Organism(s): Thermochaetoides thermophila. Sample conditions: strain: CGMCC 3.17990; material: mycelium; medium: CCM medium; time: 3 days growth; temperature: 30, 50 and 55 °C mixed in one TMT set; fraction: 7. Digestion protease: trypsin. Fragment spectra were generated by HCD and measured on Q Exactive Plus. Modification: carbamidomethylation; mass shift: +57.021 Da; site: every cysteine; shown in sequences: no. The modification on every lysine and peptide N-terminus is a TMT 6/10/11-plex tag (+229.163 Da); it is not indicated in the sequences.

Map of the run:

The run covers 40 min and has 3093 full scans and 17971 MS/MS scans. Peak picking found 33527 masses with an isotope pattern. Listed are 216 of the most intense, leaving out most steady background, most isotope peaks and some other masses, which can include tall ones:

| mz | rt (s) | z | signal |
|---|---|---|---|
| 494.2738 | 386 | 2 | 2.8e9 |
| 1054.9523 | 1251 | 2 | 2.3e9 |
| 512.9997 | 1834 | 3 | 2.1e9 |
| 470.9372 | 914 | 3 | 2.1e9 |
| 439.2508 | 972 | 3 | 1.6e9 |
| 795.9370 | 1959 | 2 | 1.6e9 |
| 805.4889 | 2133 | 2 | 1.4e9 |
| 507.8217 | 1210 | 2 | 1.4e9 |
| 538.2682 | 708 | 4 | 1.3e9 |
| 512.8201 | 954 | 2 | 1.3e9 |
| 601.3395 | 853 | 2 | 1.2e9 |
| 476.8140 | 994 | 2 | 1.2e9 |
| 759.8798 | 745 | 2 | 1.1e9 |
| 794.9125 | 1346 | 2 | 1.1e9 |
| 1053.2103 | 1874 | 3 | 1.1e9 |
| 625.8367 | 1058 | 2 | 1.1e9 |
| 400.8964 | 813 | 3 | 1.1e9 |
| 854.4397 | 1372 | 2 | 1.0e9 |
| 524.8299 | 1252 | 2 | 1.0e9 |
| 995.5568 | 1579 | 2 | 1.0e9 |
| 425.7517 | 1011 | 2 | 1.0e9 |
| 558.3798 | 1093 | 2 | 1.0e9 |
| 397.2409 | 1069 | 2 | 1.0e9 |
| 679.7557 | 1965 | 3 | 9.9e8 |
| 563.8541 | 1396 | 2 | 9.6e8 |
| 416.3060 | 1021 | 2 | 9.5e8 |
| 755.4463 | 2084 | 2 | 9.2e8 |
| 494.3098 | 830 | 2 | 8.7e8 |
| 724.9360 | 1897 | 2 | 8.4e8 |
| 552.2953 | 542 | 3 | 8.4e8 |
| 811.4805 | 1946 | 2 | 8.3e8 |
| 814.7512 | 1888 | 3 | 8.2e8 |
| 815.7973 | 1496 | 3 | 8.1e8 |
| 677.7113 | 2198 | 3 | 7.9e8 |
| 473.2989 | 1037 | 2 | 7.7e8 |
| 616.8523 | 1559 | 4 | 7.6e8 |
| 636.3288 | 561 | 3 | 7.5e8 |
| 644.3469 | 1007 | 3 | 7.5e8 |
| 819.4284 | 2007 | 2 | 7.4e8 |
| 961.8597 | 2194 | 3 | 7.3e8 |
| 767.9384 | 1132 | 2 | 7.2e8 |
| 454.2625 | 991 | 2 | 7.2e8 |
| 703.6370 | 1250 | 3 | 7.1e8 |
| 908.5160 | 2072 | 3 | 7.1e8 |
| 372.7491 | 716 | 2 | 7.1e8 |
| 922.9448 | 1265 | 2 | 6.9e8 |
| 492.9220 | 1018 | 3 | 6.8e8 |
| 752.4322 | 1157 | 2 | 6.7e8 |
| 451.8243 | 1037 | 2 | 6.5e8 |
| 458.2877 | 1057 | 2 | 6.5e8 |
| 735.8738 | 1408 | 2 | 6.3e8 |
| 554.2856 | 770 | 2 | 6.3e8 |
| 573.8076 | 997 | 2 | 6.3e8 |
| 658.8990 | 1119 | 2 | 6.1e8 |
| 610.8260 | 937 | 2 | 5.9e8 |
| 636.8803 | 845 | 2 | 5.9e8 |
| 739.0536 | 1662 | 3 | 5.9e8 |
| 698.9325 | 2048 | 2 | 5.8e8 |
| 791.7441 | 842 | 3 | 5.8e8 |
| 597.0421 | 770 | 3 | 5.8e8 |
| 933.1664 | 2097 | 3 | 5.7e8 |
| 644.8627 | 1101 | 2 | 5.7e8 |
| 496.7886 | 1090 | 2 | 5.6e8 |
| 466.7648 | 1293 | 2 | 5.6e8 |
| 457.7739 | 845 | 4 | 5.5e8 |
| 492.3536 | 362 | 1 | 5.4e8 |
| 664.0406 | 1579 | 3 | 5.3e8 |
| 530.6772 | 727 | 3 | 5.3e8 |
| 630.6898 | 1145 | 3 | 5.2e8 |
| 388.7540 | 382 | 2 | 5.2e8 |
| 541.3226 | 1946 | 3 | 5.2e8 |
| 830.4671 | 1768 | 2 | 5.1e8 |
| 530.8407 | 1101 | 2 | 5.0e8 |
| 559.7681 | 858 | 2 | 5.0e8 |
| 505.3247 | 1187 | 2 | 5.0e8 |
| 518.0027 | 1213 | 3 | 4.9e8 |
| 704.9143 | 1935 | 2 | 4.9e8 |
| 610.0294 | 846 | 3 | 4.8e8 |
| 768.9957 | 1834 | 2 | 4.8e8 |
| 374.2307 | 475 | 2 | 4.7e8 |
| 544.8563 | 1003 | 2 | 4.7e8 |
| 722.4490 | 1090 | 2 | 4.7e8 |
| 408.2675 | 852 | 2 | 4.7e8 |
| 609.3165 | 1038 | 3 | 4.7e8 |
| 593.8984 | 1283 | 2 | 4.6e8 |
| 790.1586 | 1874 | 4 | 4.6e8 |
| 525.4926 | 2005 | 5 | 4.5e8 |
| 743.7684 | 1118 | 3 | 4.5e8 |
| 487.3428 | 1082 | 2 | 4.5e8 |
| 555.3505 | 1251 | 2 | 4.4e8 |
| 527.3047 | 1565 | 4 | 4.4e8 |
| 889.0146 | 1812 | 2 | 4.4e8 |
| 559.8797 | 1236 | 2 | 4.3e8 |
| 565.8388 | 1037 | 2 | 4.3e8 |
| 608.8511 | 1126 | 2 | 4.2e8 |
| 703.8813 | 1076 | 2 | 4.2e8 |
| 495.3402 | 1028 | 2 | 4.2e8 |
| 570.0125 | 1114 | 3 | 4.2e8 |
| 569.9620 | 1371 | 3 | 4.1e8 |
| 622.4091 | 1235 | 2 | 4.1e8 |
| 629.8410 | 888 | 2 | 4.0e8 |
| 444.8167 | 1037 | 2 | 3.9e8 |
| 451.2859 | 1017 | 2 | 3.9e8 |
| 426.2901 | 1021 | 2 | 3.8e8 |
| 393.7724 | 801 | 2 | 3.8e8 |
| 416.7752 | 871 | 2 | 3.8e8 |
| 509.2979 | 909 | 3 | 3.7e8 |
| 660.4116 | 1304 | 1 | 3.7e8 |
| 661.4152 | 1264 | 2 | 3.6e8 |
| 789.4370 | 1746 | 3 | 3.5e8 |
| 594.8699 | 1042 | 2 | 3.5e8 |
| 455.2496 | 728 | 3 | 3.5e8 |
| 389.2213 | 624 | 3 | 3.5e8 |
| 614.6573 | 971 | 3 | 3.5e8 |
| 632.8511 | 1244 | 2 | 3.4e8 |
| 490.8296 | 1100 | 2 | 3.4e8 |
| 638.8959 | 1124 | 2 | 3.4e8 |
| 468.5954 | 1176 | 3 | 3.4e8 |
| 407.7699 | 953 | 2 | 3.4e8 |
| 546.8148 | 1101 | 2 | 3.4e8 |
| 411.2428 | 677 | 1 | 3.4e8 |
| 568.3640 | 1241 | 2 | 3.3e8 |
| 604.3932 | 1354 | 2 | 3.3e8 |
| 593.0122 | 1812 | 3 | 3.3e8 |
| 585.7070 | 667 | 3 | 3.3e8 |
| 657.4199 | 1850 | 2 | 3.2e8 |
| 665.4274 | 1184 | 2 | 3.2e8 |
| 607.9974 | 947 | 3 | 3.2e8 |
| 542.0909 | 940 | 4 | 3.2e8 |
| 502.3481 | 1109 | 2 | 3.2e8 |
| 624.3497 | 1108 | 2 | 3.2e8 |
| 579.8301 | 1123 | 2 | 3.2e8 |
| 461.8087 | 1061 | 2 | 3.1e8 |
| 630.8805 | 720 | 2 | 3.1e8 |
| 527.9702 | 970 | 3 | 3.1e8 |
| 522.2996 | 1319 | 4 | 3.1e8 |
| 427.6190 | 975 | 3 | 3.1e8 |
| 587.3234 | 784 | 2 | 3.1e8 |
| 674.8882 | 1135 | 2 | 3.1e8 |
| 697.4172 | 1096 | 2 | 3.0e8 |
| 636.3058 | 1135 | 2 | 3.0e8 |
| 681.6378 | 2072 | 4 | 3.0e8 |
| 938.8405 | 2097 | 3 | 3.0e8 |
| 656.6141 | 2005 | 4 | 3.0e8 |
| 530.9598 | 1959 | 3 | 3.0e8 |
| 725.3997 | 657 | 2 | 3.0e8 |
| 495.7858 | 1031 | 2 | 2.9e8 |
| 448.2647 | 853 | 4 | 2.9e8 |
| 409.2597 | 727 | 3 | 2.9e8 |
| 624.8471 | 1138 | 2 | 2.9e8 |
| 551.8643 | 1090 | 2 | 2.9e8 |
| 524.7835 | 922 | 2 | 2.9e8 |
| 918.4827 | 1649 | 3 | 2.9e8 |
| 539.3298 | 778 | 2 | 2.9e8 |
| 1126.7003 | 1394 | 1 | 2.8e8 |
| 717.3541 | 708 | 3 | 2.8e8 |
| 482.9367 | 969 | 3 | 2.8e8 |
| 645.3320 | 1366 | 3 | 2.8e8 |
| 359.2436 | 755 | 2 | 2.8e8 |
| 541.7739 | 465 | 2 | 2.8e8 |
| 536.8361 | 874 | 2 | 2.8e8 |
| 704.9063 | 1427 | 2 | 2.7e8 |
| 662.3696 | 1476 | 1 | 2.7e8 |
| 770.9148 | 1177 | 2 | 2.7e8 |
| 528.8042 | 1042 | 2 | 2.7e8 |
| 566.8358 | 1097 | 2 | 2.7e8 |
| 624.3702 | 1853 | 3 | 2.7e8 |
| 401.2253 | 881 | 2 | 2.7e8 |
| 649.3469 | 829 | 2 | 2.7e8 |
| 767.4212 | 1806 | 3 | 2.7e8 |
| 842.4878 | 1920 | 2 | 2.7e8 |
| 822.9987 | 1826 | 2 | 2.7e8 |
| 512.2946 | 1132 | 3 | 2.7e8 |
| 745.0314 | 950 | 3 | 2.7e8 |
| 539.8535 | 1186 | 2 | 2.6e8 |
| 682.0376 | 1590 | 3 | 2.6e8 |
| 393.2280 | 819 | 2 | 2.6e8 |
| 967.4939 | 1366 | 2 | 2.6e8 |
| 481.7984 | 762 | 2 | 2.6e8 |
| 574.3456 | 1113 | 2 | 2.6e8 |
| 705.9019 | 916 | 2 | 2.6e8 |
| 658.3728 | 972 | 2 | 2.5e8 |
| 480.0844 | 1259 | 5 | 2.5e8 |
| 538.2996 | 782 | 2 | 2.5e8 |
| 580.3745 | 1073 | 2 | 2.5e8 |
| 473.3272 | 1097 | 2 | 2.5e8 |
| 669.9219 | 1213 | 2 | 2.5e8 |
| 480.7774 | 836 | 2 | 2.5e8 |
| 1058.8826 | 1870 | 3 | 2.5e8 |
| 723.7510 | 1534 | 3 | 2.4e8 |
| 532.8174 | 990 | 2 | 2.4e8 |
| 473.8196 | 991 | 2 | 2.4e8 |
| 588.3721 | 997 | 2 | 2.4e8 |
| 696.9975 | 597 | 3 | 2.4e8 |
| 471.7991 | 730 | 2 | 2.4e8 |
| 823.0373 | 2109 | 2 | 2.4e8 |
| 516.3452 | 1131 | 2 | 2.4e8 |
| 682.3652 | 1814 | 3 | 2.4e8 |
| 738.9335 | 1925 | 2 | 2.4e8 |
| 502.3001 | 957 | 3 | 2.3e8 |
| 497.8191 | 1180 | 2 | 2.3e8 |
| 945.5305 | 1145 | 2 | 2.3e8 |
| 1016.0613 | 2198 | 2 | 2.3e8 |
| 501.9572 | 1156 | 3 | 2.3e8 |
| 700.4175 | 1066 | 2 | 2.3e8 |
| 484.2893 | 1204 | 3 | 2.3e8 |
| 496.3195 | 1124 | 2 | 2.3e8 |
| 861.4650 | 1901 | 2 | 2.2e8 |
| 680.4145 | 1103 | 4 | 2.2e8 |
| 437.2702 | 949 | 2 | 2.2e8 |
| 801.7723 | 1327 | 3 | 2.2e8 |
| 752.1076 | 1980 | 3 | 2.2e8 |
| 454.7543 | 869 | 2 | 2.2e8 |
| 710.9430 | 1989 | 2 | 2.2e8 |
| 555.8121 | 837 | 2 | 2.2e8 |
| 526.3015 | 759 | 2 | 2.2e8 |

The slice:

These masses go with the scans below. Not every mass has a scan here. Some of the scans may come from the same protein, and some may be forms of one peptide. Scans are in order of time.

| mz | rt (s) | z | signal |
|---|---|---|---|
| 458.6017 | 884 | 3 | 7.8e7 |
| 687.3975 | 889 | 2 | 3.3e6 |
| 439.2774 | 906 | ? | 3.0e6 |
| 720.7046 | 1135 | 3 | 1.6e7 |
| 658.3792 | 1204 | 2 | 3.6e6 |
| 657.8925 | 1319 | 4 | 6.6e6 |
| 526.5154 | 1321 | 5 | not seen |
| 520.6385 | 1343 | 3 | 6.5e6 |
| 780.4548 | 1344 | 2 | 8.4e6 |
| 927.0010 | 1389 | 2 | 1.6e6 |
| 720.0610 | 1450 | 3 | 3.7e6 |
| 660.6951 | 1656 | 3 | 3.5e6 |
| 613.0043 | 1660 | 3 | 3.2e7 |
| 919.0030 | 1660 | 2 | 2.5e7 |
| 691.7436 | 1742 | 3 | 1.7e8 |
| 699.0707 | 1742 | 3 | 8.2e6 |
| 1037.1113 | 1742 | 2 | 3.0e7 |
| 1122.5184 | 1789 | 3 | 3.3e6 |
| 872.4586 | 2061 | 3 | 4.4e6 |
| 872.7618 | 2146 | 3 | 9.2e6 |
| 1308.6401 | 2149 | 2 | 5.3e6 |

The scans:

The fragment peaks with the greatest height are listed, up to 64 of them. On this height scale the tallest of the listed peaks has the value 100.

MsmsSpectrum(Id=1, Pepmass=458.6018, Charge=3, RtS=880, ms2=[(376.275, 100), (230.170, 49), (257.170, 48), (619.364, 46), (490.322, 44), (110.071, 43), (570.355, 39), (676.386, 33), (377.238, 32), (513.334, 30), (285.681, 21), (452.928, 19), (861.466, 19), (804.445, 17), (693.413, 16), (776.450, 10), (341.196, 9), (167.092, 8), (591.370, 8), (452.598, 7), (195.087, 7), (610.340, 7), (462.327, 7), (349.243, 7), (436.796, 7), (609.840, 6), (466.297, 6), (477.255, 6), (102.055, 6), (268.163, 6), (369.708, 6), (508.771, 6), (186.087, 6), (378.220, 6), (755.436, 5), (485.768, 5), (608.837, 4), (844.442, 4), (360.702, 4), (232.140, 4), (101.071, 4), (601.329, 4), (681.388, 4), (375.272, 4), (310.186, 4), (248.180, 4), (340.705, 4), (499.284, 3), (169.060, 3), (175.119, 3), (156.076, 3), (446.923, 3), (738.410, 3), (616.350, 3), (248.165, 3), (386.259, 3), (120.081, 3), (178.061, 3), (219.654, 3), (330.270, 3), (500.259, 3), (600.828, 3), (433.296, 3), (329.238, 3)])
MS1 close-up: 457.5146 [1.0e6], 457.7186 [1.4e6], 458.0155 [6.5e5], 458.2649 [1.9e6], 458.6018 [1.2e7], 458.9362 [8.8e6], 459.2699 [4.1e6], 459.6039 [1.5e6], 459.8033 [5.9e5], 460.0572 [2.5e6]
Candidate: FLEGQGHK (99%)
Source protein: Coatomer subunit beta' (CTHT_0037490, G0S7Y9, Chaetomium thermophilum)
Annotation: 101.07 -> Imm-Q, 102.06 -> Imm-E, 110.07 -> Imm-H, 120.08 -> Imm-F, 167.09 -> internal GH-CO, 186.09 -> internal GQ, 195.09 -> internal GH, 230.17 -> tag ion, 257.17 -> y2^2+, 285.68 -> y3^2+, 341.20 -> y4-NH3^2+, 349.24 -> a1, 369.71 -> y5-NH3^2+, 376.28 -> y1, 377.24 -> b1, 378.22 -> y5^2+, 452.60 -> prec-H2O^3+, 452.93 -> prec-NH3^3+, 462.33 -> a2, 490.32 -> b2, 499.28 -> y7^2+, 513.33 -> y2, 570.36 -> y3, 591.37 -> a3, 619.36 -> b3, 676.39 -> b4, 681.39 -> y4-NH3, 738.41 -> y5-NH3, 755.44 -> y5, 776.45 -> a5, 804.45 -> b5, 844.44 -> b6-NH3, 861.47 -> b6

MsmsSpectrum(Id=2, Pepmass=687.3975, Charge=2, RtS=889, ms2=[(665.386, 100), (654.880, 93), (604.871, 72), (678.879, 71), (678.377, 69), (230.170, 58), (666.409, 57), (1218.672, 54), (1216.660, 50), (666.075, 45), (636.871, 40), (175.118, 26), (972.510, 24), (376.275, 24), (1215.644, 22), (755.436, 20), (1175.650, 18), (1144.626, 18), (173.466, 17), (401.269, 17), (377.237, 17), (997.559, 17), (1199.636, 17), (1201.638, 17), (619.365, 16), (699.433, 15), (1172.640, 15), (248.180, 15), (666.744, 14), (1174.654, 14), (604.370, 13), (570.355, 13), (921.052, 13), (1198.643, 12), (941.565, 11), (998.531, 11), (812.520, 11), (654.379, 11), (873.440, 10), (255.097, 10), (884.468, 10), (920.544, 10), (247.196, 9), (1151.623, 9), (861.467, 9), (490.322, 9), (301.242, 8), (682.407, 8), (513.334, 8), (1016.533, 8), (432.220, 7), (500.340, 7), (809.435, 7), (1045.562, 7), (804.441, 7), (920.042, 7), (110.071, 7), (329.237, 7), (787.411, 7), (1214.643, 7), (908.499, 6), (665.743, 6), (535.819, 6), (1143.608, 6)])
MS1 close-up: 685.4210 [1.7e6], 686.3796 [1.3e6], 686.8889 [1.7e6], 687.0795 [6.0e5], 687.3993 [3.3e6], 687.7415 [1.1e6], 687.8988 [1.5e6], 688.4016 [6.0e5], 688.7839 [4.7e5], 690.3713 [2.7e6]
Same neutral mass as scan 1, at another charge and at about the same time. Recurring here: scan 1's b2, b3, b5, b6, y1, y2, y3 and y5.
Candidate: FLEGQGHK (99%)
Source protein: Coatomer subunit beta' (CTHT_0037490, G0S7Y9, Chaetomium thermophilum)
Annotation: 110.07 -> Imm-H, 230.17 -> tag ion, 376.28 -> y1, 377.24 -> b1, 490.32 -> b2, 513.33 -> y2, 570.36 -> y3, 619.37 -> b3, 678.88 -> prec-NH3^2+, 755.44 -> y5, 787.41 -> b5-NH3, 804.44 -> b5, 861.47 -> b6, 884.47 -> y6, 997.56 -> y7, 998.53 -> b7

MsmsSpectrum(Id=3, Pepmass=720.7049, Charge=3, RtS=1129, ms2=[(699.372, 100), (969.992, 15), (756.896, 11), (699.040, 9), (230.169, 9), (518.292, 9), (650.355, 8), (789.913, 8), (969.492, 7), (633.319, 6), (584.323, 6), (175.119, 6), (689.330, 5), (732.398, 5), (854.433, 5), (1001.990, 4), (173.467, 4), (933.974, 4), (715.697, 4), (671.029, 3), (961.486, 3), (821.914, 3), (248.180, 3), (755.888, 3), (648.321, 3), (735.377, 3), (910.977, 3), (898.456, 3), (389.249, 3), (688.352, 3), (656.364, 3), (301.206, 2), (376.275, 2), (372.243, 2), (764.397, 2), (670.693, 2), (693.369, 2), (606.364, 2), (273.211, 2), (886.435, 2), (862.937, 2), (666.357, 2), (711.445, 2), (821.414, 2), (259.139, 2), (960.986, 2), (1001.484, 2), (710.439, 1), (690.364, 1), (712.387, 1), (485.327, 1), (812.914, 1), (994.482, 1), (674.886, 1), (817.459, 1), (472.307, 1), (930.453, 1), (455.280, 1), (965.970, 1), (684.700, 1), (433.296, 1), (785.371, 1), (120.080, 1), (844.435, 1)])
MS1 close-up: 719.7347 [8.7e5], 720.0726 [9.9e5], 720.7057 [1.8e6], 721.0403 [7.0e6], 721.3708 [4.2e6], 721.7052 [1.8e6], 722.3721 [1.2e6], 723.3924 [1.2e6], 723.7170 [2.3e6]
Candidate: AAM(ox)EPYFKDDELTR (99%)
Source protein: Probable Xaa-Pro aminopeptidase P (CTHT_0022480, G0S4E0, Chaetomium thermophilum)
Annotation: 120.08 -> Imm-F, 175.12 -> y1, 230.17 -> tag ion, 259.14 -> y2-NH3, 273.21 -> a1, 301.21 -> b1, 372.24 -> b2, 389.25 -> y3, 455.28 -> b3-CH4SO, 518.29 -> y4, 584.32 -> b4-CH4SO, 633.32 -> y5, 648.32 -> b4, 699.37 -> y9-H2O^2+, 755.89 -> b9-NH3^2+, 756.90 -> y10^2+, 764.40 -> b9^2+, 821.41 -> y11^2+, 821.91 -> b10^2+, 844.44 -> b6-CH4SO, 886.44 -> b11^2+, 898.46 -> y13-CH4SO^2+, 930.45 -> y13^2+, 933.97 -> b12-H2O^2+

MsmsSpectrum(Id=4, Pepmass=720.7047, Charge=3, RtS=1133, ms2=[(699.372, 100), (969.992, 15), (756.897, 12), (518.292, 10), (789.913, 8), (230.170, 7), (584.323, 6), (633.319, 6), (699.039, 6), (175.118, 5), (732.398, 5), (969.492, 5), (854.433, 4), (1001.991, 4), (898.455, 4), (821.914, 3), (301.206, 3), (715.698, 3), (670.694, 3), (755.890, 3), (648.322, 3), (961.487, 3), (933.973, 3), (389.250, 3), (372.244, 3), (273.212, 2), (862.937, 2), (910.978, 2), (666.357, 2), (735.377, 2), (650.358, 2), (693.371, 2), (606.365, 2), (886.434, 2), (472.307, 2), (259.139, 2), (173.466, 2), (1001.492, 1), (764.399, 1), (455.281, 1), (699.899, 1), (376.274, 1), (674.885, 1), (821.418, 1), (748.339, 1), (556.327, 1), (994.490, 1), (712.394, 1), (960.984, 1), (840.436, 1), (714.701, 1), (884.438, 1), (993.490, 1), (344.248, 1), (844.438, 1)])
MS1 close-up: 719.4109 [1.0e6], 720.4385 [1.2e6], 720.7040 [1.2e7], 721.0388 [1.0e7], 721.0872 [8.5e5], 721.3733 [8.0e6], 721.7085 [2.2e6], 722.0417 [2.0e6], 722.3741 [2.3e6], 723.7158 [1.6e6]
Same precursor as scan 3 and at about the same time. Shared peaks include scan 3's b10^2+, b11^2+, y1, y3, y4, y5, y10^2+ and y11^2+.
Candidate: AAM(ox)EPYFKDDELTR (99%)
Source protein: Probable Xaa-Pro aminopeptidase P (CTHT_0022480, G0S4E0, Chaetomium thermophilum)
Annotation: 175.12 -> y1, 230.17 -> tag ion, 259.14 -> y2-NH3, 273.21 -> a1, 301.21 -> b1, 344.25 -> a2, 372.24 -> b2, 389.25 -> y3, 455.28 -> b3-CH4SO, 518.29 -> y4, 584.32 -> b4-CH4SO, 633.32 -> y5, 648.32 -> b4, 699.37 -> y9-H2O^2+, 714.70 -> prec-H2O^3+, 748.34 -> y6, 755.89 -> b9-NH3^2+, 756.90 -> y10^2+, 764.40 -> b9^2+, 821.42 -> y11^2+, 821.91 -> b10^2+, 844.44 -> b6-CH4SO, 886.43 -> b11^2+, 933.97 -> b12-H2O^2+, 993.49 -> b13^2+

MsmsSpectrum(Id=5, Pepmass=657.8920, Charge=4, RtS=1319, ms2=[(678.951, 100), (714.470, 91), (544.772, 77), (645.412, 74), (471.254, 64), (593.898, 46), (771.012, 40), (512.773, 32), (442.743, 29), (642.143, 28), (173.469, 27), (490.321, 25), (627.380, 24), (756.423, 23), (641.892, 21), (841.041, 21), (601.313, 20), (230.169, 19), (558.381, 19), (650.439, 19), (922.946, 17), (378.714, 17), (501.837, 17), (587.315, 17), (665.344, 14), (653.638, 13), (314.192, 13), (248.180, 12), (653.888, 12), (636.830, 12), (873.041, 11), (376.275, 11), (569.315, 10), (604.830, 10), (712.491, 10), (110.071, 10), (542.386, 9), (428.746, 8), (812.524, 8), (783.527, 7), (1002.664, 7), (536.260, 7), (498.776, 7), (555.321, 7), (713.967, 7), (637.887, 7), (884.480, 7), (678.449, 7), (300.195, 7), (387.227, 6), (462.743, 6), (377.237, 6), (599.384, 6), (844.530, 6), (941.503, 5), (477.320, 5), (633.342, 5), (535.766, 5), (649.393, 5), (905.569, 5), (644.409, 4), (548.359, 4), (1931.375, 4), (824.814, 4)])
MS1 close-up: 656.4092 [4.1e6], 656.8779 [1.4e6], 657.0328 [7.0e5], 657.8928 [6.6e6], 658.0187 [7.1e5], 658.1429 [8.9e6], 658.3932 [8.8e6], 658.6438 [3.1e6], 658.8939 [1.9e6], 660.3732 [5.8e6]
Candidate: FIHEQGM(ox)LAGIAIKPATK (99%)
Source protein: Ribulose-phosphate 3-epimerase (CTHT_0003090, G0RZI6, Chaetomium thermophilum)
Annotation: 110.07 -> Imm-H, 230.17 -> tag ion, 314.19 -> b3^2+, 376.28 -> y1, 377.24 -> b1, 378.71 -> b4^2+, 442.74 -> b5^2+, 462.74 -> b6-NH3^2+, 471.25 -> b6^2+, 477.32 -> y2, 490.32 -> b2, 501.84 -> y5^2+, 535.77 -> b7-H2O^2+, 536.26 -> b7-NH3^2+, 542.39 -> internal AIK, 544.77 -> b7^2+, 548.36 -> y3, 558.38 -> y6^2+, 593.90 -> y7^2+, 599.38 -> a3, 601.31 -> b8^2+, 627.38 -> b3, 636.83 -> b9^2+, 641.89 -> prec-CH4SO^4+, 642.14 -> prec-CH4SO^4+ M+1, 645.41 -> y4, 650.44 -> y8^2+, 653.64 -> prec-NH3^4+, 653.89 -> prec-NH3^4+ M+1, 665.34 -> b10^2+, 678.95 -> y9^2+, 714.47 -> y10^2+, 756.42 -> b4, 771.01 -> y11^2+, 812.52 -> y12-CH4SO^2+, 841.04 -> y13-CH4SO^2+, 844.53 -> y12^2+, 873.04 -> y13^2+, 884.48 -> b5, 941.50 -> b6, 1002.66 -> y5

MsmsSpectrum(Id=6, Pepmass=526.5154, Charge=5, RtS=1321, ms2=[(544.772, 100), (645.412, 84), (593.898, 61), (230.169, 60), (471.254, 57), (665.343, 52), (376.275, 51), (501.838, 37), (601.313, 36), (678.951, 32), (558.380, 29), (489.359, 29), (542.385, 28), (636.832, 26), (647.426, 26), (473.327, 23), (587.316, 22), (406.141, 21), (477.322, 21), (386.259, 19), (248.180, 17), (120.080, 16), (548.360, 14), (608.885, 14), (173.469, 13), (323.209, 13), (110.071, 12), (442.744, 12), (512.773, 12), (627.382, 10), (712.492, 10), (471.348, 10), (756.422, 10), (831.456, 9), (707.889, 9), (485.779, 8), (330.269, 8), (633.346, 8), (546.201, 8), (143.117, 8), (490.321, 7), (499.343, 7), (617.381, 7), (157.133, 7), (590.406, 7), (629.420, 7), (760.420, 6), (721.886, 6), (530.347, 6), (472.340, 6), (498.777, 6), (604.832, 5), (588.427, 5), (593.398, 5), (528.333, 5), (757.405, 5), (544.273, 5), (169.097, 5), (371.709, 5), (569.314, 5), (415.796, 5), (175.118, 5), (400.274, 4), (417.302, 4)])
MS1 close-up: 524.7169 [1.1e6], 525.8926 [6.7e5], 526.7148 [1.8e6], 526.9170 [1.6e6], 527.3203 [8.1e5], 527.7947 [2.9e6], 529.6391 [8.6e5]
Same neutral mass as scan 5, at another charge and at about the same time. Shared peaks include scan 5's y1, y2, y3, y4, y5^2+, y6^2+, y7^2+ and y9^2+.
Candidate: FIHEQGM(ox)LAGIAIKPATK (99%)
Source protein: Ribulose-phosphate 3-epimerase (CTHT_0003090, G0RZI6, Chaetomium thermophilum)
Annotation: 110.07 -> Imm-H, 120.08 -> Imm-F, 169.10 -> internal PA, 230.17 -> tag ion, 323.21 -> y4^2+, 376.28 -> y1, 442.74 -> b5^2+, 471.25 -> b6^2+, 471.35 -> internal IK, 477.32 -> y2, 490.32 -> b2, 501.84 -> y5^2+, 530.35 -> y3-H2O, 542.39 -> internal AIK, 544.77 -> b7^2+, 548.36 -> y3, 558.38 -> y6^2+, 593.90 -> y7^2+, 601.31 -> b8^2+, 627.38 -> b3, 636.83 -> b9^2+, 645.41 -> y4, 665.34 -> b10^2+, 678.95 -> y9^2+, 721.89 -> b11^2+, 756.42 -> b4, 757.41 -> b12^2+

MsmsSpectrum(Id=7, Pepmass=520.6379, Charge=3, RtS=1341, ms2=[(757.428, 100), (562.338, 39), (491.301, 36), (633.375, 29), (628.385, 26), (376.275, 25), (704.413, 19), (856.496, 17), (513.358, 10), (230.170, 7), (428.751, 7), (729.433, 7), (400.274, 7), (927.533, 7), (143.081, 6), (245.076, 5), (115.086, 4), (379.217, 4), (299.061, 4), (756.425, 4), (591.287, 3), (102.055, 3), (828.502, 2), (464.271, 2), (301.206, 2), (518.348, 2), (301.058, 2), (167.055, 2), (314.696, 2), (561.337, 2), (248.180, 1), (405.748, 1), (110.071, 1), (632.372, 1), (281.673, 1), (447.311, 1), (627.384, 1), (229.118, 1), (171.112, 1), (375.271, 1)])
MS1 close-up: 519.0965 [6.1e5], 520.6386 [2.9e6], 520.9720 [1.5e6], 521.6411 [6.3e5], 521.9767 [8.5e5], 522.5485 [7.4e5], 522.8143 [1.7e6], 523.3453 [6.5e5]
Candidate: AVIDEVAAADK (99%)
Source protein: Probable Xaa-Pro aminopeptidase P (CTHT_0022480, G0S4E0, Chaetomium thermophilum)
Annotation: 102.06 -> Imm-E, 115.09 -> internal AA-CO, 143.08 -> internal AA, 171.11 -> internal VA, 229.12 -> internal ID, 230.17 -> tag ion, 245.08 -> internal DE, 281.67 -> y3^2+, 301.21 -> b1, 376.28 -> y1, 400.27 -> b2, 491.30 -> y2, 513.36 -> b3, 562.34 -> y3, 628.39 -> b4, 633.38 -> y4, 704.41 -> y5, 729.43 -> a5, 757.43 -> b5, 828.50 -> a6, 856.50 -> b6, 927.53 -> b7

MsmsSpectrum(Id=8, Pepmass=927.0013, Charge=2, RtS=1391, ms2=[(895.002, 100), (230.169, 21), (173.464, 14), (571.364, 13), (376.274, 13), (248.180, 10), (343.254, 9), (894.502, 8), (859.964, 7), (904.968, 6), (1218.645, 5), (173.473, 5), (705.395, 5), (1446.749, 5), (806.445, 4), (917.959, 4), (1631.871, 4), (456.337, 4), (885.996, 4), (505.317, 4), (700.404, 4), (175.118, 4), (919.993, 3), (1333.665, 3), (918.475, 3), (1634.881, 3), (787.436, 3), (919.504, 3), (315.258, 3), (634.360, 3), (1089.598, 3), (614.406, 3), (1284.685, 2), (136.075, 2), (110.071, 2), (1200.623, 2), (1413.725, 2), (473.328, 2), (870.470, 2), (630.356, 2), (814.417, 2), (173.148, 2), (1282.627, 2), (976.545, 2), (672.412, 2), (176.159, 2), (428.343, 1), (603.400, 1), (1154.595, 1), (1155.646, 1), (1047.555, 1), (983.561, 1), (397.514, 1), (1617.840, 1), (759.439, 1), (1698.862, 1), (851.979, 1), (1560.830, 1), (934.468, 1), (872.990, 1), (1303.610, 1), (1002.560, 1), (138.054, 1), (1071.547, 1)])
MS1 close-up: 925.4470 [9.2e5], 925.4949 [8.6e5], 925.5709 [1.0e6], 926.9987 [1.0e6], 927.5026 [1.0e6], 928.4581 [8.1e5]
Candidate: LIDESM(ox)LTAEEK (99%)
Source protein: Probable Xaa-Pro aminopeptidase P (CTHT_0022480, G0S4E0, Chaetomium thermophilum)
Annotation: 230.17 -> tag ion, 315.26 -> a1, 343.25 -> b1, 376.27 -> y1, 428.34 -> a2, 456.34 -> b2, 505.32 -> y2, 571.36 -> b3, 634.36 -> y3, 672.41 -> a4, 700.40 -> b4, 705.40 -> y4, 759.44 -> a5, 787.44 -> b5, 806.45 -> y5, 870.47 -> b6-CH4SO, 895.00 -> prec-CH4SO^2+, 918.48 -> prec-NH3^2+, 934.47 -> b6, 983.56 -> b7-CH4SO, 1002.56 -> y7-CH4SO, 1047.56 -> b7, 1089.60 -> y8-CH4SO, 1155.65 -> b9-CH4SO, 1282.63 -> y9, 1284.69 -> b10-CH4SO, 1333.67 -> y10-CH4SO, 1413.73 -> b11-CH4SO, 1446.75 -> y11-CH4SO

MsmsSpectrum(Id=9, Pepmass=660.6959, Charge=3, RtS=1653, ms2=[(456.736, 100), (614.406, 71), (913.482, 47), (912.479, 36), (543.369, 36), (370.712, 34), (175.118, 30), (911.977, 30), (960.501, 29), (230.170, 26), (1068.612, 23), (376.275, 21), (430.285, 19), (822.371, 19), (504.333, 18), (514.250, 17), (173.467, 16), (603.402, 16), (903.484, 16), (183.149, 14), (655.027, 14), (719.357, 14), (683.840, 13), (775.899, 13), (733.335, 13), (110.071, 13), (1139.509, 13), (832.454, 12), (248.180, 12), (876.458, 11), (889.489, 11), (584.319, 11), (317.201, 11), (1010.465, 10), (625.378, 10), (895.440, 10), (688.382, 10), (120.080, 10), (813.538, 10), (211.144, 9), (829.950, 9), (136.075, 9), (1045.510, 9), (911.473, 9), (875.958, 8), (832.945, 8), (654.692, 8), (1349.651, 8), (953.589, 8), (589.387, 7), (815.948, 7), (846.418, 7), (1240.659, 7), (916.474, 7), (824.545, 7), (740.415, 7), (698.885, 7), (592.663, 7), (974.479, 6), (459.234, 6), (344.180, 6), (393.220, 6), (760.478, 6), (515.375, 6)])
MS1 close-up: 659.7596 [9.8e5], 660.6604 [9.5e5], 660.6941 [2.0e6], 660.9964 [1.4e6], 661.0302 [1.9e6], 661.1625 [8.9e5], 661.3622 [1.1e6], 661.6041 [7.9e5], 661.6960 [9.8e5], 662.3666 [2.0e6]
Candidate: SLIAPLEDGDRYVFR (99%)
Source protein: 60S ribosome subunit biogenesis protein NIP7 (CTHT_0022410, G0S435, Chaetomium thermophilum)
Annotation: 120.08 -> Imm-F, 136.08 -> Imm-Y, 175.12 -> y1, 183.15 -> internal PL-CO, 211.14 -> internal PL, 230.17 -> tag ion, 317.20 -> b1, 370.71 -> y5^2+, 430.29 -> b2, 456.74 -> y7^2+, 514.25 -> y8^2+, 515.38 -> a3, 543.37 -> b3, 584.32 -> y4, 614.41 -> b4, 654.69 -> prec-H2O^3+, 655.03 -> prec-H2O^3+ M+1, 683.84 -> y11^2+, 698.89 -> b11^2+, 719.36 -> y12^2+, 740.42 -> y5, 775.90 -> y13^2+, 824.55 -> b6, 829.95 -> b13^2+, 895.44 -> y7-NH3, 903.48 -> b14^2+, 953.59 -> b7, 1010.47 -> y8-NH3, 1068.61 -> b8, 1139.51 -> y9-NH3, 1240.66 -> b10, 1349.65 -> y11-NH3

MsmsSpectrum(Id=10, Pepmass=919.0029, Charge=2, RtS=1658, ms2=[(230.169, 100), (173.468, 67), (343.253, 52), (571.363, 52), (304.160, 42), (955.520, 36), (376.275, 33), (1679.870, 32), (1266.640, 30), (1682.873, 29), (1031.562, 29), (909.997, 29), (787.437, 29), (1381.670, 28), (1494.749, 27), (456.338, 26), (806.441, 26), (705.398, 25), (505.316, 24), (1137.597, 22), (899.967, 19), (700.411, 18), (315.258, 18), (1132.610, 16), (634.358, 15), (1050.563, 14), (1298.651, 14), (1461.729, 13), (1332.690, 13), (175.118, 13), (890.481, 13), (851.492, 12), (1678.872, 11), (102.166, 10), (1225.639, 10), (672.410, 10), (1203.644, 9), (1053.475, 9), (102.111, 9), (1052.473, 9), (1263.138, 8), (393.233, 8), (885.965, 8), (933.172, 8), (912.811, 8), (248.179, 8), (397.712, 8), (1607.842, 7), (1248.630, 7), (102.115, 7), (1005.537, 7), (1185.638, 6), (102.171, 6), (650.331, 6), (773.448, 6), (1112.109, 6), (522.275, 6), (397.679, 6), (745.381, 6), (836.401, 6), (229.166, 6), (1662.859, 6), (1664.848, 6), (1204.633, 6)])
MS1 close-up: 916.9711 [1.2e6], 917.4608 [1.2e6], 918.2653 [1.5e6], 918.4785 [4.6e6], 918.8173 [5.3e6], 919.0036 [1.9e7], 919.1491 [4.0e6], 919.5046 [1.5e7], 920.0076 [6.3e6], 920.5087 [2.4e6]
Against scan 8, this peptide measures about 16.00 Da lighter. Recurring here: that scan's b3, b4, b5, y1, y2, y3, y4 and y5. Moved by the same mass: that scan's b7 to 1031.56, y9 to 1266.64.
Candidate: LIDESMLTAEEK (99%)
Source protein: Probable Xaa-Pro aminopeptidase P (CTHT_0022480, G0S4E0, Chaetomium thermophilum)
Annotation: 230.17 -> tag ion, 315.26 -> a1, 343.25 -> b1, 376.28 -> y1, 456.34 -> b2, 505.32 -> y2, 571.36 -> b3, 634.36 -> y3, 672.41 -> a4, 700.41 -> b4, 705.40 -> y4, 787.44 -> b5, 806.44 -> y5, 910.00 -> prec-H2O^2+, 1031.56 -> b7, 1050.56 -> y7, 1132.61 -> b8, 1137.60 -> y8, 1185.64 -> b9-H2O, 1203.64 -> b9, 1248.63 -> y9-H2O, 1266.64 -> y9, 1332.69 -> b10, 1381.67 -> y10, 1461.73 -> b11, 1494.75 -> y11
Further peaks fit a co-eluting peptide: YEQGETDEFLKPIIVGGDER/3 at m/z 918.48, with 175.12 -> y1, 304.16 -> y2, 522.28 -> b2, 650.33 -> b3, 745.38 -> y7, 836.40 -> b5, 955.52 -> y9, 1052.47 -> b7

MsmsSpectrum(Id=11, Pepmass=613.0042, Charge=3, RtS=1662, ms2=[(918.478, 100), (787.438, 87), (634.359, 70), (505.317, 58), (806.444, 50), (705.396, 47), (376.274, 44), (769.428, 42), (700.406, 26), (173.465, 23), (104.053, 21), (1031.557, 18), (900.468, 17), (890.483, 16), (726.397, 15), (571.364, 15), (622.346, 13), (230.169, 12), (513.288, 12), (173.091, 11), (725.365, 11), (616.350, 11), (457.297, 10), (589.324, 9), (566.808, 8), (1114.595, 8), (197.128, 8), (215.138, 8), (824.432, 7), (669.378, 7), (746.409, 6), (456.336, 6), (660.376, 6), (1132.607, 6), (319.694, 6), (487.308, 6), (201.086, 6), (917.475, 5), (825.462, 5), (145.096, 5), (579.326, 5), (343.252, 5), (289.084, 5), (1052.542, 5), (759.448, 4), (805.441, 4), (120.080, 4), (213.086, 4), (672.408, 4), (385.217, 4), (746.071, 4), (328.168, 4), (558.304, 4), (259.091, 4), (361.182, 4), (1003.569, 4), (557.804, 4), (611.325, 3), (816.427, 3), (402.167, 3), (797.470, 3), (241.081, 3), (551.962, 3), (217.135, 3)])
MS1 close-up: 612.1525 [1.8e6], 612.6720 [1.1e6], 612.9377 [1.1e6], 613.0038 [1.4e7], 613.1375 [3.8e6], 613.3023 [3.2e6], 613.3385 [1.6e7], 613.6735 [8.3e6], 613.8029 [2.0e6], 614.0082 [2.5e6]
Same neutral mass as scan 10, in a different charge state and at about the same time. The peaks in common include scan 10's b5, b7, b8, y1, y2, y3, y4 and y5.
Candidate: LIDESMLTAEEK (99%)
Source protein: Probable Xaa-Pro aminopeptidase P (CTHT_0022480, G0S4E0, Chaetomium thermophilum)
Annotation: 104.05 -> Imm-M, 145.10 -> internal TA-CO, 173.09 -> internal TA, 197.13 -> internal LT-H2O, 201.09 -> internal AE, 215.14 -> internal LT, 230.17 -> tag ion, 241.08 -> internal EE-H2O, 259.09 -> internal EE, 343.25 -> b1, 376.27 -> y1, 456.34 -> b2, 487.31 -> y2-H2O, 505.32 -> y2, 571.36 -> b3, 616.35 -> y3-H2O, 634.36 -> y3, 672.41 -> a4, 700.41 -> b4, 705.40 -> y4, 769.43 -> b5-H2O, 787.44 -> b5, 806.44 -> y5, 890.48 -> a6, 900.47 -> b6-H2O, 918.48 -> b6, 1003.57 -> a7, 1031.56 -> b7, 1114.60 -> b8-H2O, 1132.61 -> b8

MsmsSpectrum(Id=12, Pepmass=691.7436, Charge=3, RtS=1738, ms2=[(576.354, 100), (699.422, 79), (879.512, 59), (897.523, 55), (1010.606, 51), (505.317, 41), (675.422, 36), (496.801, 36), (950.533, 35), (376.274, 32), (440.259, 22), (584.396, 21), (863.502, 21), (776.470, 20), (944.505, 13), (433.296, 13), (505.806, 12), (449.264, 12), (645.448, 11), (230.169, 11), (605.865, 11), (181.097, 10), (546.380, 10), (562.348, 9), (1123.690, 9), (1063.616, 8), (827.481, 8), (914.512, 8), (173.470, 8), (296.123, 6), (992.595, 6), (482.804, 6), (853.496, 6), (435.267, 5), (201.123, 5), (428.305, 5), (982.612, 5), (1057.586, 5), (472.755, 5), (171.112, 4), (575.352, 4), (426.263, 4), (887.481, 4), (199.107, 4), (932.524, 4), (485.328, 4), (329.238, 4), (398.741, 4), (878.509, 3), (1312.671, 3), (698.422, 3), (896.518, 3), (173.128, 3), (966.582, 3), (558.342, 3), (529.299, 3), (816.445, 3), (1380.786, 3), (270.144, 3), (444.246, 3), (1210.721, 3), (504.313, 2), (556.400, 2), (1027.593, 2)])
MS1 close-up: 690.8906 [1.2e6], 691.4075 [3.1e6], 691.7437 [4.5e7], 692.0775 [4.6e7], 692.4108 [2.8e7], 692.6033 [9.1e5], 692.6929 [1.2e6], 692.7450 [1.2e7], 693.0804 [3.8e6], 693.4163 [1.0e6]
Candidate: VVGVDPTLISSTVAEK (99%)
Source protein: Probable Xaa-Pro aminopeptidase P (CTHT_0022480, G0S4E0, Chaetomium thermophilum)
Annotation: 171.11 -> internal VA, 173.13 -> internal IS-CO, 181.10 -> internal PT-H2O, 199.11 -> internal PT, 201.12 -> internal IS, 230.17 -> tag ion, 329.24 -> b1, 376.27 -> y1, 428.31 -> b2, 485.33 -> b3, 505.32 -> y2, 556.40 -> a4, 558.34 -> y3-H2O, 576.35 -> y3, 584.40 -> b4, 675.42 -> y4, 699.42 -> b5, 776.47 -> y5, 863.50 -> y6, 879.51 -> b7-H2O, 897.52 -> b7, 932.52 -> y7-H2O, 950.53 -> y7, 982.61 -> a8, 992.60 -> b8-H2O, 1010.61 -> b8, 1063.62 -> y8, 1123.69 -> b9, 1210.72 -> b10, 1380.79 -> b12-H2O
Further peaks fit a co-eluting peptide: MIVENAGLEGSVVIGK/3 at m/z 692.07, with 433.30 -> y2, 546.38 -> y3, 645.45 -> y4, 816.45 -> b5, 887.48 -> b6, 944.51 -> b7, 1057.59 -> b8

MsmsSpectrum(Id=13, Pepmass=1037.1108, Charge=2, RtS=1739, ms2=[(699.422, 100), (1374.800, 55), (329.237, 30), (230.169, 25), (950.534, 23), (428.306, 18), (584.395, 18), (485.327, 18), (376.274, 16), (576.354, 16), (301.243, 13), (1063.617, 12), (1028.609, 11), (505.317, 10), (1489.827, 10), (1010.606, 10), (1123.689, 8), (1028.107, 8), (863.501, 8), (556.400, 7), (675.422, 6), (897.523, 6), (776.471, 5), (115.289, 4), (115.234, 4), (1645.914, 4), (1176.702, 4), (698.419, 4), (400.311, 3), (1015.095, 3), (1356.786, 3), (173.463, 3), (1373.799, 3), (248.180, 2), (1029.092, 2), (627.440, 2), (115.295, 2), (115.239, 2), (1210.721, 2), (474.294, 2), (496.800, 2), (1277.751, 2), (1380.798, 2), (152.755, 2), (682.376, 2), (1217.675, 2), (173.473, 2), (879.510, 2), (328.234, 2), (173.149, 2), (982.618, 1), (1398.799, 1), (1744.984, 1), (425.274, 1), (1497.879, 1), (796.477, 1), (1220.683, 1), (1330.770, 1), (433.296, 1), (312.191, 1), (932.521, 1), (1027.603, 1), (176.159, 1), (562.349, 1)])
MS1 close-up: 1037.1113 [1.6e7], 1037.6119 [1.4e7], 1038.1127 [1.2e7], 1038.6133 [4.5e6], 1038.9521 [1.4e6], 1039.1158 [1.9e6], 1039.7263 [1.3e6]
The same neutral mass as scan 12, at another charge and at about the same time. Shared peaks include that scan's y1, y2, y3, y4, y5, y6, y7 and y8.
Candidate: VVGVDPTLISSTVAEK (99%)
Source protein: Probable Xaa-Pro aminopeptidase P (CTHT_0022480, G0S4E0, Chaetomium thermophilum)
Annotation: 230.17 -> tag ion, 301.24 -> a1, 312.19 -> internal PTL, 329.24 -> b1, 376.27 -> y1, 400.31 -> a2, 425.27 -> internal PTLI, 428.31 -> b2, 485.33 -> b3, 505.32 -> y2, 556.40 -> a4, 576.35 -> y3, 584.40 -> b4, 675.42 -> y4, 699.42 -> b5, 776.47 -> y5, 796.48 -> b6, 863.50 -> y6, 879.51 -> b7-H2O, 897.52 -> b7, 932.52 -> y7-H2O, 950.53 -> y7, 1010.61 -> b8, 1028.11 -> prec-H2O^2+, 1028.61 -> prec-H2O^2+ M+1, 1063.62 -> y8, 1123.69 -> b9, 1176.70 -> y9, 1210.72 -> b10, 1277.75 -> y10, 1356.79 -> y11-H2O, 1374.80 -> y11, 1380.80 -> b12-H2O, 1398.80 -> b12, 1489.83 -> y12, 1497.88 -> b13, 1645.91 -> y14, 1744.98 -> y15

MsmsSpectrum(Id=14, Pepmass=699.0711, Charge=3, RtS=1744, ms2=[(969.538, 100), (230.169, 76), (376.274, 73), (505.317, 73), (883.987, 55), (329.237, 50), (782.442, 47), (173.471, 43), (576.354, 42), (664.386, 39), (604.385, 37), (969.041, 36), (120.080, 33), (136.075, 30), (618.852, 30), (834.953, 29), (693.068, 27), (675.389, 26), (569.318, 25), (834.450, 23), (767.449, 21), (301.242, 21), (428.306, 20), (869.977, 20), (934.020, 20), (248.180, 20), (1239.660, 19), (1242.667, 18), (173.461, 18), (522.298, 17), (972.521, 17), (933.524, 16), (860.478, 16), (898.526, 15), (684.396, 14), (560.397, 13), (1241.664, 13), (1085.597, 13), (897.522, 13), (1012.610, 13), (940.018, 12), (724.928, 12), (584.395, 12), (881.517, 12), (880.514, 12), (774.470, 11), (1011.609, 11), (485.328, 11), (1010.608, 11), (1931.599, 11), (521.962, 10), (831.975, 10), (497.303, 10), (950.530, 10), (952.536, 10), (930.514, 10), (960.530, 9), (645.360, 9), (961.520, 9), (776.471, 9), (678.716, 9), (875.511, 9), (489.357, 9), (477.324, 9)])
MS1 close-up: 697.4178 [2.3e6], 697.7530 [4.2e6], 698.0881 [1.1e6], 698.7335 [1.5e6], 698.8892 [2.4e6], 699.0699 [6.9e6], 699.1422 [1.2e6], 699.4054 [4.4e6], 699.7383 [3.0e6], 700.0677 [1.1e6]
Candidate: none found

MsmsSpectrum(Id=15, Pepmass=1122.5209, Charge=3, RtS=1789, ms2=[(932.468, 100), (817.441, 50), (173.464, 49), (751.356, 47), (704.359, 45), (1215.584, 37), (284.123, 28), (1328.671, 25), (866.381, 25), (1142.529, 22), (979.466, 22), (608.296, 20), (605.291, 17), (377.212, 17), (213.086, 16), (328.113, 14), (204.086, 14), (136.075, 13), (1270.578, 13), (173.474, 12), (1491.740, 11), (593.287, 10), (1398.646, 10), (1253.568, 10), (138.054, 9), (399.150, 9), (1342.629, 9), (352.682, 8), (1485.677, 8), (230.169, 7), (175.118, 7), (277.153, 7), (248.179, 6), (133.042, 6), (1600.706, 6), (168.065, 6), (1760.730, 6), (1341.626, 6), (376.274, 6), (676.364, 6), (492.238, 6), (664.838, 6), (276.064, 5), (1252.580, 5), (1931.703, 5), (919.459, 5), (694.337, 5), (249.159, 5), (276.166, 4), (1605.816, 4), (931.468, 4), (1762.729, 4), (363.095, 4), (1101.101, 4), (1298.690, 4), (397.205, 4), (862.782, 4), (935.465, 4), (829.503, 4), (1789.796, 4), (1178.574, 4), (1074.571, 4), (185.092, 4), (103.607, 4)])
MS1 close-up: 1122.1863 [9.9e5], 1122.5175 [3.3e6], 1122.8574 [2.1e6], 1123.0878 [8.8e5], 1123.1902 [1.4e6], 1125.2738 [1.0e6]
Candidate: GSCAVIDPDAIYLCDSGAQYLDGTTDTTR selected as M+1 (99%)
Source protein: Probable Xaa-Pro aminopeptidase P (CTHT_0022480, G0S4E0, Chaetomium thermophilum)
Annotation: 133.04 -> Imm-C(cam), 136.08 -> Imm-Y, 175.12 -> y1, 185.09 -> internal DP-CO, 213.09 -> internal DP, 230.17 -> tag ion, 249.16 -> internal IY-CO, 276.06 -> internal CD, 276.17 -> y2, 277.15 -> internal IY, 284.12 -> internal PDA, 328.11 -> internal DPD, 363.10 -> internal CDS, 377.21 -> y3, 397.21 -> internal PDAI, 399.15 -> internal DPDA, 492.24 -> y4, 593.29 -> y5, 605.29 -> b4, 676.36 -> a5, 694.34 -> y6, 704.36 -> b5, 751.36 -> y7, 817.44 -> b6, 866.38 -> y8, 932.47 -> b7, 979.47 -> y9, 1142.53 -> y10, 1215.58 -> b10, 1252.58 -> y11-H2O, 1253.57 -> y11-NH3, 1270.58 -> y11, 1328.67 -> b11, 1341.63 -> y12, 1342.63 -> y12 M+1, 1398.65 -> y13, 1485.68 -> y14, 1491.74 -> b12, 1600.71 -> y15, 1760.73 -> y16

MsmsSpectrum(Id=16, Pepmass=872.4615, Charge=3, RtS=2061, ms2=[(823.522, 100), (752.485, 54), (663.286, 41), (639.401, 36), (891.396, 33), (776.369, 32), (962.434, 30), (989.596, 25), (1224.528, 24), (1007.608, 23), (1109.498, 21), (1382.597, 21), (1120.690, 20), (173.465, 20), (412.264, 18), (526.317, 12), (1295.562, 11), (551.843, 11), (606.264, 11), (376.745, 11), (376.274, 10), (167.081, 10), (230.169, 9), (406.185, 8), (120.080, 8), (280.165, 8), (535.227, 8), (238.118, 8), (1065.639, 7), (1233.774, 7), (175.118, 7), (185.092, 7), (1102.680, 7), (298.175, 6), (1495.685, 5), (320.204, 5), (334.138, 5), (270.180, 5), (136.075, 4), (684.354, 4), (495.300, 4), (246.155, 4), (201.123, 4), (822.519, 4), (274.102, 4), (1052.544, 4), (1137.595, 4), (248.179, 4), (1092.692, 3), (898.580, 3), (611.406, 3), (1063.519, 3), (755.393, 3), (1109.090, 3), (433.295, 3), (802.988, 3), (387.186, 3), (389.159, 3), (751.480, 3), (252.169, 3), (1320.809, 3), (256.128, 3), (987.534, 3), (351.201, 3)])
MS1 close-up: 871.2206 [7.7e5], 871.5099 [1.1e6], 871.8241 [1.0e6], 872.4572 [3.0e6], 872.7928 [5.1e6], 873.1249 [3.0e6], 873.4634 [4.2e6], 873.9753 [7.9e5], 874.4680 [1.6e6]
Candidate: PQAIIAPSILSADFADLGAECAR (99%)
Source protein: Ribulose-phosphate 3-epimerase (CTHT_0003090, G0RZI6, Chaetomium thermophilum)
Annotation: 120.08 -> Imm-F, 167.08 -> internal PS-H2O, 175.12 -> y1, 185.09 -> internal PS, 201.12 -> internal SI, 230.17 -> tag ion, 238.12 -> internal APS-H2O, 246.16 -> y2, 256.13 -> internal APS, 274.10 -> internal SAD, 280.17 -> internal PSI-H2O, 298.18 -> internal PSI, 334.14 -> internal ADF, 387.19 -> internal LSAD, 389.16 -> y3-NH3, 406.19 -> y3, 526.32 -> b3, 535.23 -> y4, 606.26 -> y5, 611.41 -> a4, 639.40 -> b4, 663.29 -> y6, 752.49 -> b5, 776.37 -> y7, 823.52 -> b6, 891.40 -> y8, 962.43 -> y9, 989.60 -> b8-H2O, 1007.61 -> b8, 1092.69 -> a9, 1102.68 -> b9-H2O, 1109.50 -> y10, 1120.69 -> b9, 1224.53 -> y11, 1233.77 -> b10, 1295.56 -> y12, 1320.81 -> b11, 1382.60 -> y13, 1495.69 -> y14

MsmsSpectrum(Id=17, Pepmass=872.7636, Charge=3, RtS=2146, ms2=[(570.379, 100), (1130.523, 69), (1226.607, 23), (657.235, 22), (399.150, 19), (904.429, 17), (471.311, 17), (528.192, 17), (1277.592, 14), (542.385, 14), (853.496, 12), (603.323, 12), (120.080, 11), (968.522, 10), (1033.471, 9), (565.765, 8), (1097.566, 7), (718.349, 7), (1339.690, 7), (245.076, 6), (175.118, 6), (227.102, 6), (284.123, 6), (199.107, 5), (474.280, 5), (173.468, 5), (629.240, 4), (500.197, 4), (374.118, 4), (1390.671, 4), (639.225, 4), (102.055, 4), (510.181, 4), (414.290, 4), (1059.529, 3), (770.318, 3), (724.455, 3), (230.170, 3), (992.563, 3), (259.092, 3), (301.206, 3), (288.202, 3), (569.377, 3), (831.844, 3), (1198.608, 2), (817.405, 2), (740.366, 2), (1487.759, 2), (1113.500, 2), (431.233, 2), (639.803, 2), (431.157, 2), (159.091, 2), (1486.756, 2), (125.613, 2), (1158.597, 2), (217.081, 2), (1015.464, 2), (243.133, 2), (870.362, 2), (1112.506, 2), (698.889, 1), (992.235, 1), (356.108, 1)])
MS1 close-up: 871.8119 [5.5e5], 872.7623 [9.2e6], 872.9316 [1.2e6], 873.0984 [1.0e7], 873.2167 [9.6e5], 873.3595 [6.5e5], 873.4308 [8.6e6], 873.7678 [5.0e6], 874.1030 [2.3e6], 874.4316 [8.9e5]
Candidate: ALGVPGEDEELFPEWDEWLR (99%)
Source protein: Coatomer subunit beta' (CTHT_0037490, G0S7Y9, Chaetomium thermophilum)
Annotation: 102.06 -> Imm-E, 120.08 -> Imm-F, 159.09 -> Imm-W, 175.12 -> y1, 199.11 -> internal PE-CO, 217.08 -> internal ED-CO, 227.10 -> internal PE, 230.17 -> tag ion, 243.13 -> internal EL, 245.08 -> internal ED, 259.09 -> internal EE, 284.12 -> internal PGE, 288.20 -> y2, 301.21 -> b1, 356.11 -> internal EDE-H2O, 374.12 -> internal EDE, 399.15 -> internal PGED, 414.29 -> b2, 431.16 -> internal EWD, 471.31 -> b3, 474.28 -> y3, 528.19 -> internal PGEDE, 542.39 -> a4, 565.77 -> y8^2+, 570.38 -> b4, 603.32 -> y4, 657.24 -> internal PGEDEE, 718.35 -> y5, 724.46 -> b6, 853.50 -> b7, 904.43 -> y6, 968.52 -> b8, 1015.46 -> y7-H2O, 1033.47 -> y7, 1097.57 -> b9, 1112.51 -> y8-H2O, 1113.50 -> y8-NH3, 1130.52 -> y8, 1198.61 -> a10, 1226.61 -> b10, 1277.59 -> y9, 1339.69 -> b11, 1390.67 -> y10, 1486.76 -> b12, 1487.76 -> b12 M+1

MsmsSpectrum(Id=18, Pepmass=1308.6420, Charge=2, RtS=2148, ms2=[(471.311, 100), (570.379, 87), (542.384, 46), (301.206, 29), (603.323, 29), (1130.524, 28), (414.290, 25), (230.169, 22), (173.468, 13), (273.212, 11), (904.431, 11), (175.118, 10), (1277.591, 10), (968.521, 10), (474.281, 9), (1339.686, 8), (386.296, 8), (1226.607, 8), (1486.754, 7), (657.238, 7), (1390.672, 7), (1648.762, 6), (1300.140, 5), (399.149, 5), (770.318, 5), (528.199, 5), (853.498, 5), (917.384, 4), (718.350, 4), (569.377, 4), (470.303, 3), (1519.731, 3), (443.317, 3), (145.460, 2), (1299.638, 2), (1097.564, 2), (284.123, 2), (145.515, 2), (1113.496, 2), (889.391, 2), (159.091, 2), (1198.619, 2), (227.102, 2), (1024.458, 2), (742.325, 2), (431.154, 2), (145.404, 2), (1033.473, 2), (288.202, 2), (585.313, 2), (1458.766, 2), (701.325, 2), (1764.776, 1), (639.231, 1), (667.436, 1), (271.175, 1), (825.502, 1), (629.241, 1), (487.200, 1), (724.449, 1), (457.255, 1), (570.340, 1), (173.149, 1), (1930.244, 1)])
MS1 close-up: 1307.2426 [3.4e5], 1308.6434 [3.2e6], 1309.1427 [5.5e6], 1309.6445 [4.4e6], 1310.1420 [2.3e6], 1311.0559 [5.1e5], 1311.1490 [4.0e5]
Same neutral mass as scan 17, at another charge and at about the same time. Recurring here: that scan's y3, y4, y5, y6, y7, y8, y9 and y10.
Candidate: ALGVPGEDEELFPEWDEWLR (99%)
Source protein: Coatomer subunit beta' (CTHT_0037490, G0S7Y9, Chaetomium thermophilum)
Annotation: 159.09 -> Imm-W, 175.12 -> y1, 227.10 -> internal PE, 230.17 -> tag ion, 271.18 -> y2-NH3, 273.21 -> a1, 284.12 -> internal PGE, 288.20 -> y2, 301.21 -> b1, 386.30 -> a2, 399.15 -> internal PGED, 414.29 -> b2, 431.15 -> internal EWD, 443.32 -> a3, 457.26 -> y3-NH3, 471.31 -> b3, 474.28 -> y3, 487.20 -> internal DEEL, 542.38 -> a4, 570.38 -> b4, 585.31 -> y4-H2O, 603.32 -> y4, 657.24 -> internal PGEDEE, 667.44 -> b5, 701.33 -> y5-NH3, 718.35 -> y5, 724.45 -> b6, 825.50 -> a7, 853.50 -> b7, 904.43 -> y6, 968.52 -> b8, 1033.47 -> y7, 1097.56 -> b9, 1113.50 -> y8-NH3, 1130.52 -> y8, 1198.62 -> a10, 1226.61 -> b10, 1277.59 -> y9, 1299.64 -> prec-H2O^2+, 1300.14 -> prec-H2O^2+ M+1, 1339.69 -> b11, 1390.67 -> y10, 1458.77 -> a12, 1486.75 -> b12, 1648.76 -> y12

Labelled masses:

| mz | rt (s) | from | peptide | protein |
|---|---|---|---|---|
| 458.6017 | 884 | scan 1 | FLEGQGHK | Coatomer subunit beta' (G0S7Y9) |
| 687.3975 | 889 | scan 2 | FLEGQGHK | Coatomer subunit beta' (G0S7Y9) |
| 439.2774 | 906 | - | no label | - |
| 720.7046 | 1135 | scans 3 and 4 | AAM(ox)EPYFKDDELTR | Probable Xaa-Pro aminopeptidase P (G0S4E0) |
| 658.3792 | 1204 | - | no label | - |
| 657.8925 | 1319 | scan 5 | FIHEQGM(ox)LAGIAIKPATK | Ribulose-phosphate 3-epimerase (G0RZI6) |
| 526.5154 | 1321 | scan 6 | FIHEQGM(ox)LAGIAIKPATK | Ribulose-phosphate 3-epimerase (G0RZI6) |
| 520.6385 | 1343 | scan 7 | AVIDEVAAADK | Probable Xaa-Pro aminopeptidase P (G0S4E0) |
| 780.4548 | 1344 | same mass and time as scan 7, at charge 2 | AVIDEVAAADK | Probable Xaa-Pro aminopeptidase P (G0S4E0) |
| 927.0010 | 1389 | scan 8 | LIDESM(ox)LTAEEK | Probable Xaa-Pro aminopeptidase P (G0S4E0) |
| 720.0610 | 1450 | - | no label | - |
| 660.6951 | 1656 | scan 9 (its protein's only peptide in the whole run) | SLIAPLEDGDRYVFR | 60S ribosome subunit biogenesis protein NIP7 (G0S435) (rests on one peptide) |
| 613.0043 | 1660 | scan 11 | LIDESMLTAEEK | Probable Xaa-Pro aminopeptidase P (G0S4E0) |
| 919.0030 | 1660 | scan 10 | LIDESMLTAEEK | Probable Xaa-Pro aminopeptidase P (G0S4E0) |
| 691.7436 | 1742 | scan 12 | VVGVDPTLISSTVAEK | Probable Xaa-Pro aminopeptidase P (G0S4E0) |
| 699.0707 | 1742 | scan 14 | no label | - |
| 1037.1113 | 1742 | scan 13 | VVGVDPTLISSTVAEK | Probable Xaa-Pro aminopeptidase P (G0S4E0) |
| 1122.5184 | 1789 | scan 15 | GSCAVIDPDAIYLCDSGAQYLDGTTDTTR selected as M+1 | Probable Xaa-Pro aminopeptidase P (G0S4E0) |
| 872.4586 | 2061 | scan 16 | PQAIIAPSILSADFADLGAECAR | Ribulose-phosphate 3-epimerase (G0RZI6) |
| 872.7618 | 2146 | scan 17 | ALGVPGEDEELFPEWDEWLR | Coatomer subunit beta' (G0S7Y9) |
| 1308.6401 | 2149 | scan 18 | ALGVPGEDEELFPEWDEWLR | Coatomer subunit beta' (G0S7Y9) |

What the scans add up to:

- Scans 1, 2, 17 and 18: 2 peptides of Coatomer subunit beta' (CTHT_0037490, G0S7Y9, Chaetomium thermophilum). These scans cover residues 623-630 and 787-806 of its 833 residues.
- Scans 3, 4, 7, 8, 10, 11, 12, 13 and 15: 5 peptides of Probable Xaa-Pro aminopeptidase P (CTHT_0022480, G0S4E0, Chaetomium thermophilum). These scans cover residues 210-225, 451-461, 497-525, 668-679 and 691-704 of its 714 residues.
- Scans 5, 6 and 16: 2 peptides of Ribulose-phosphate 3-epimerase (CTHT_0003090, G0RZI6, Chaetomium thermophilum). These scans cover residues 3-25 and 129-146 of its 252 residues.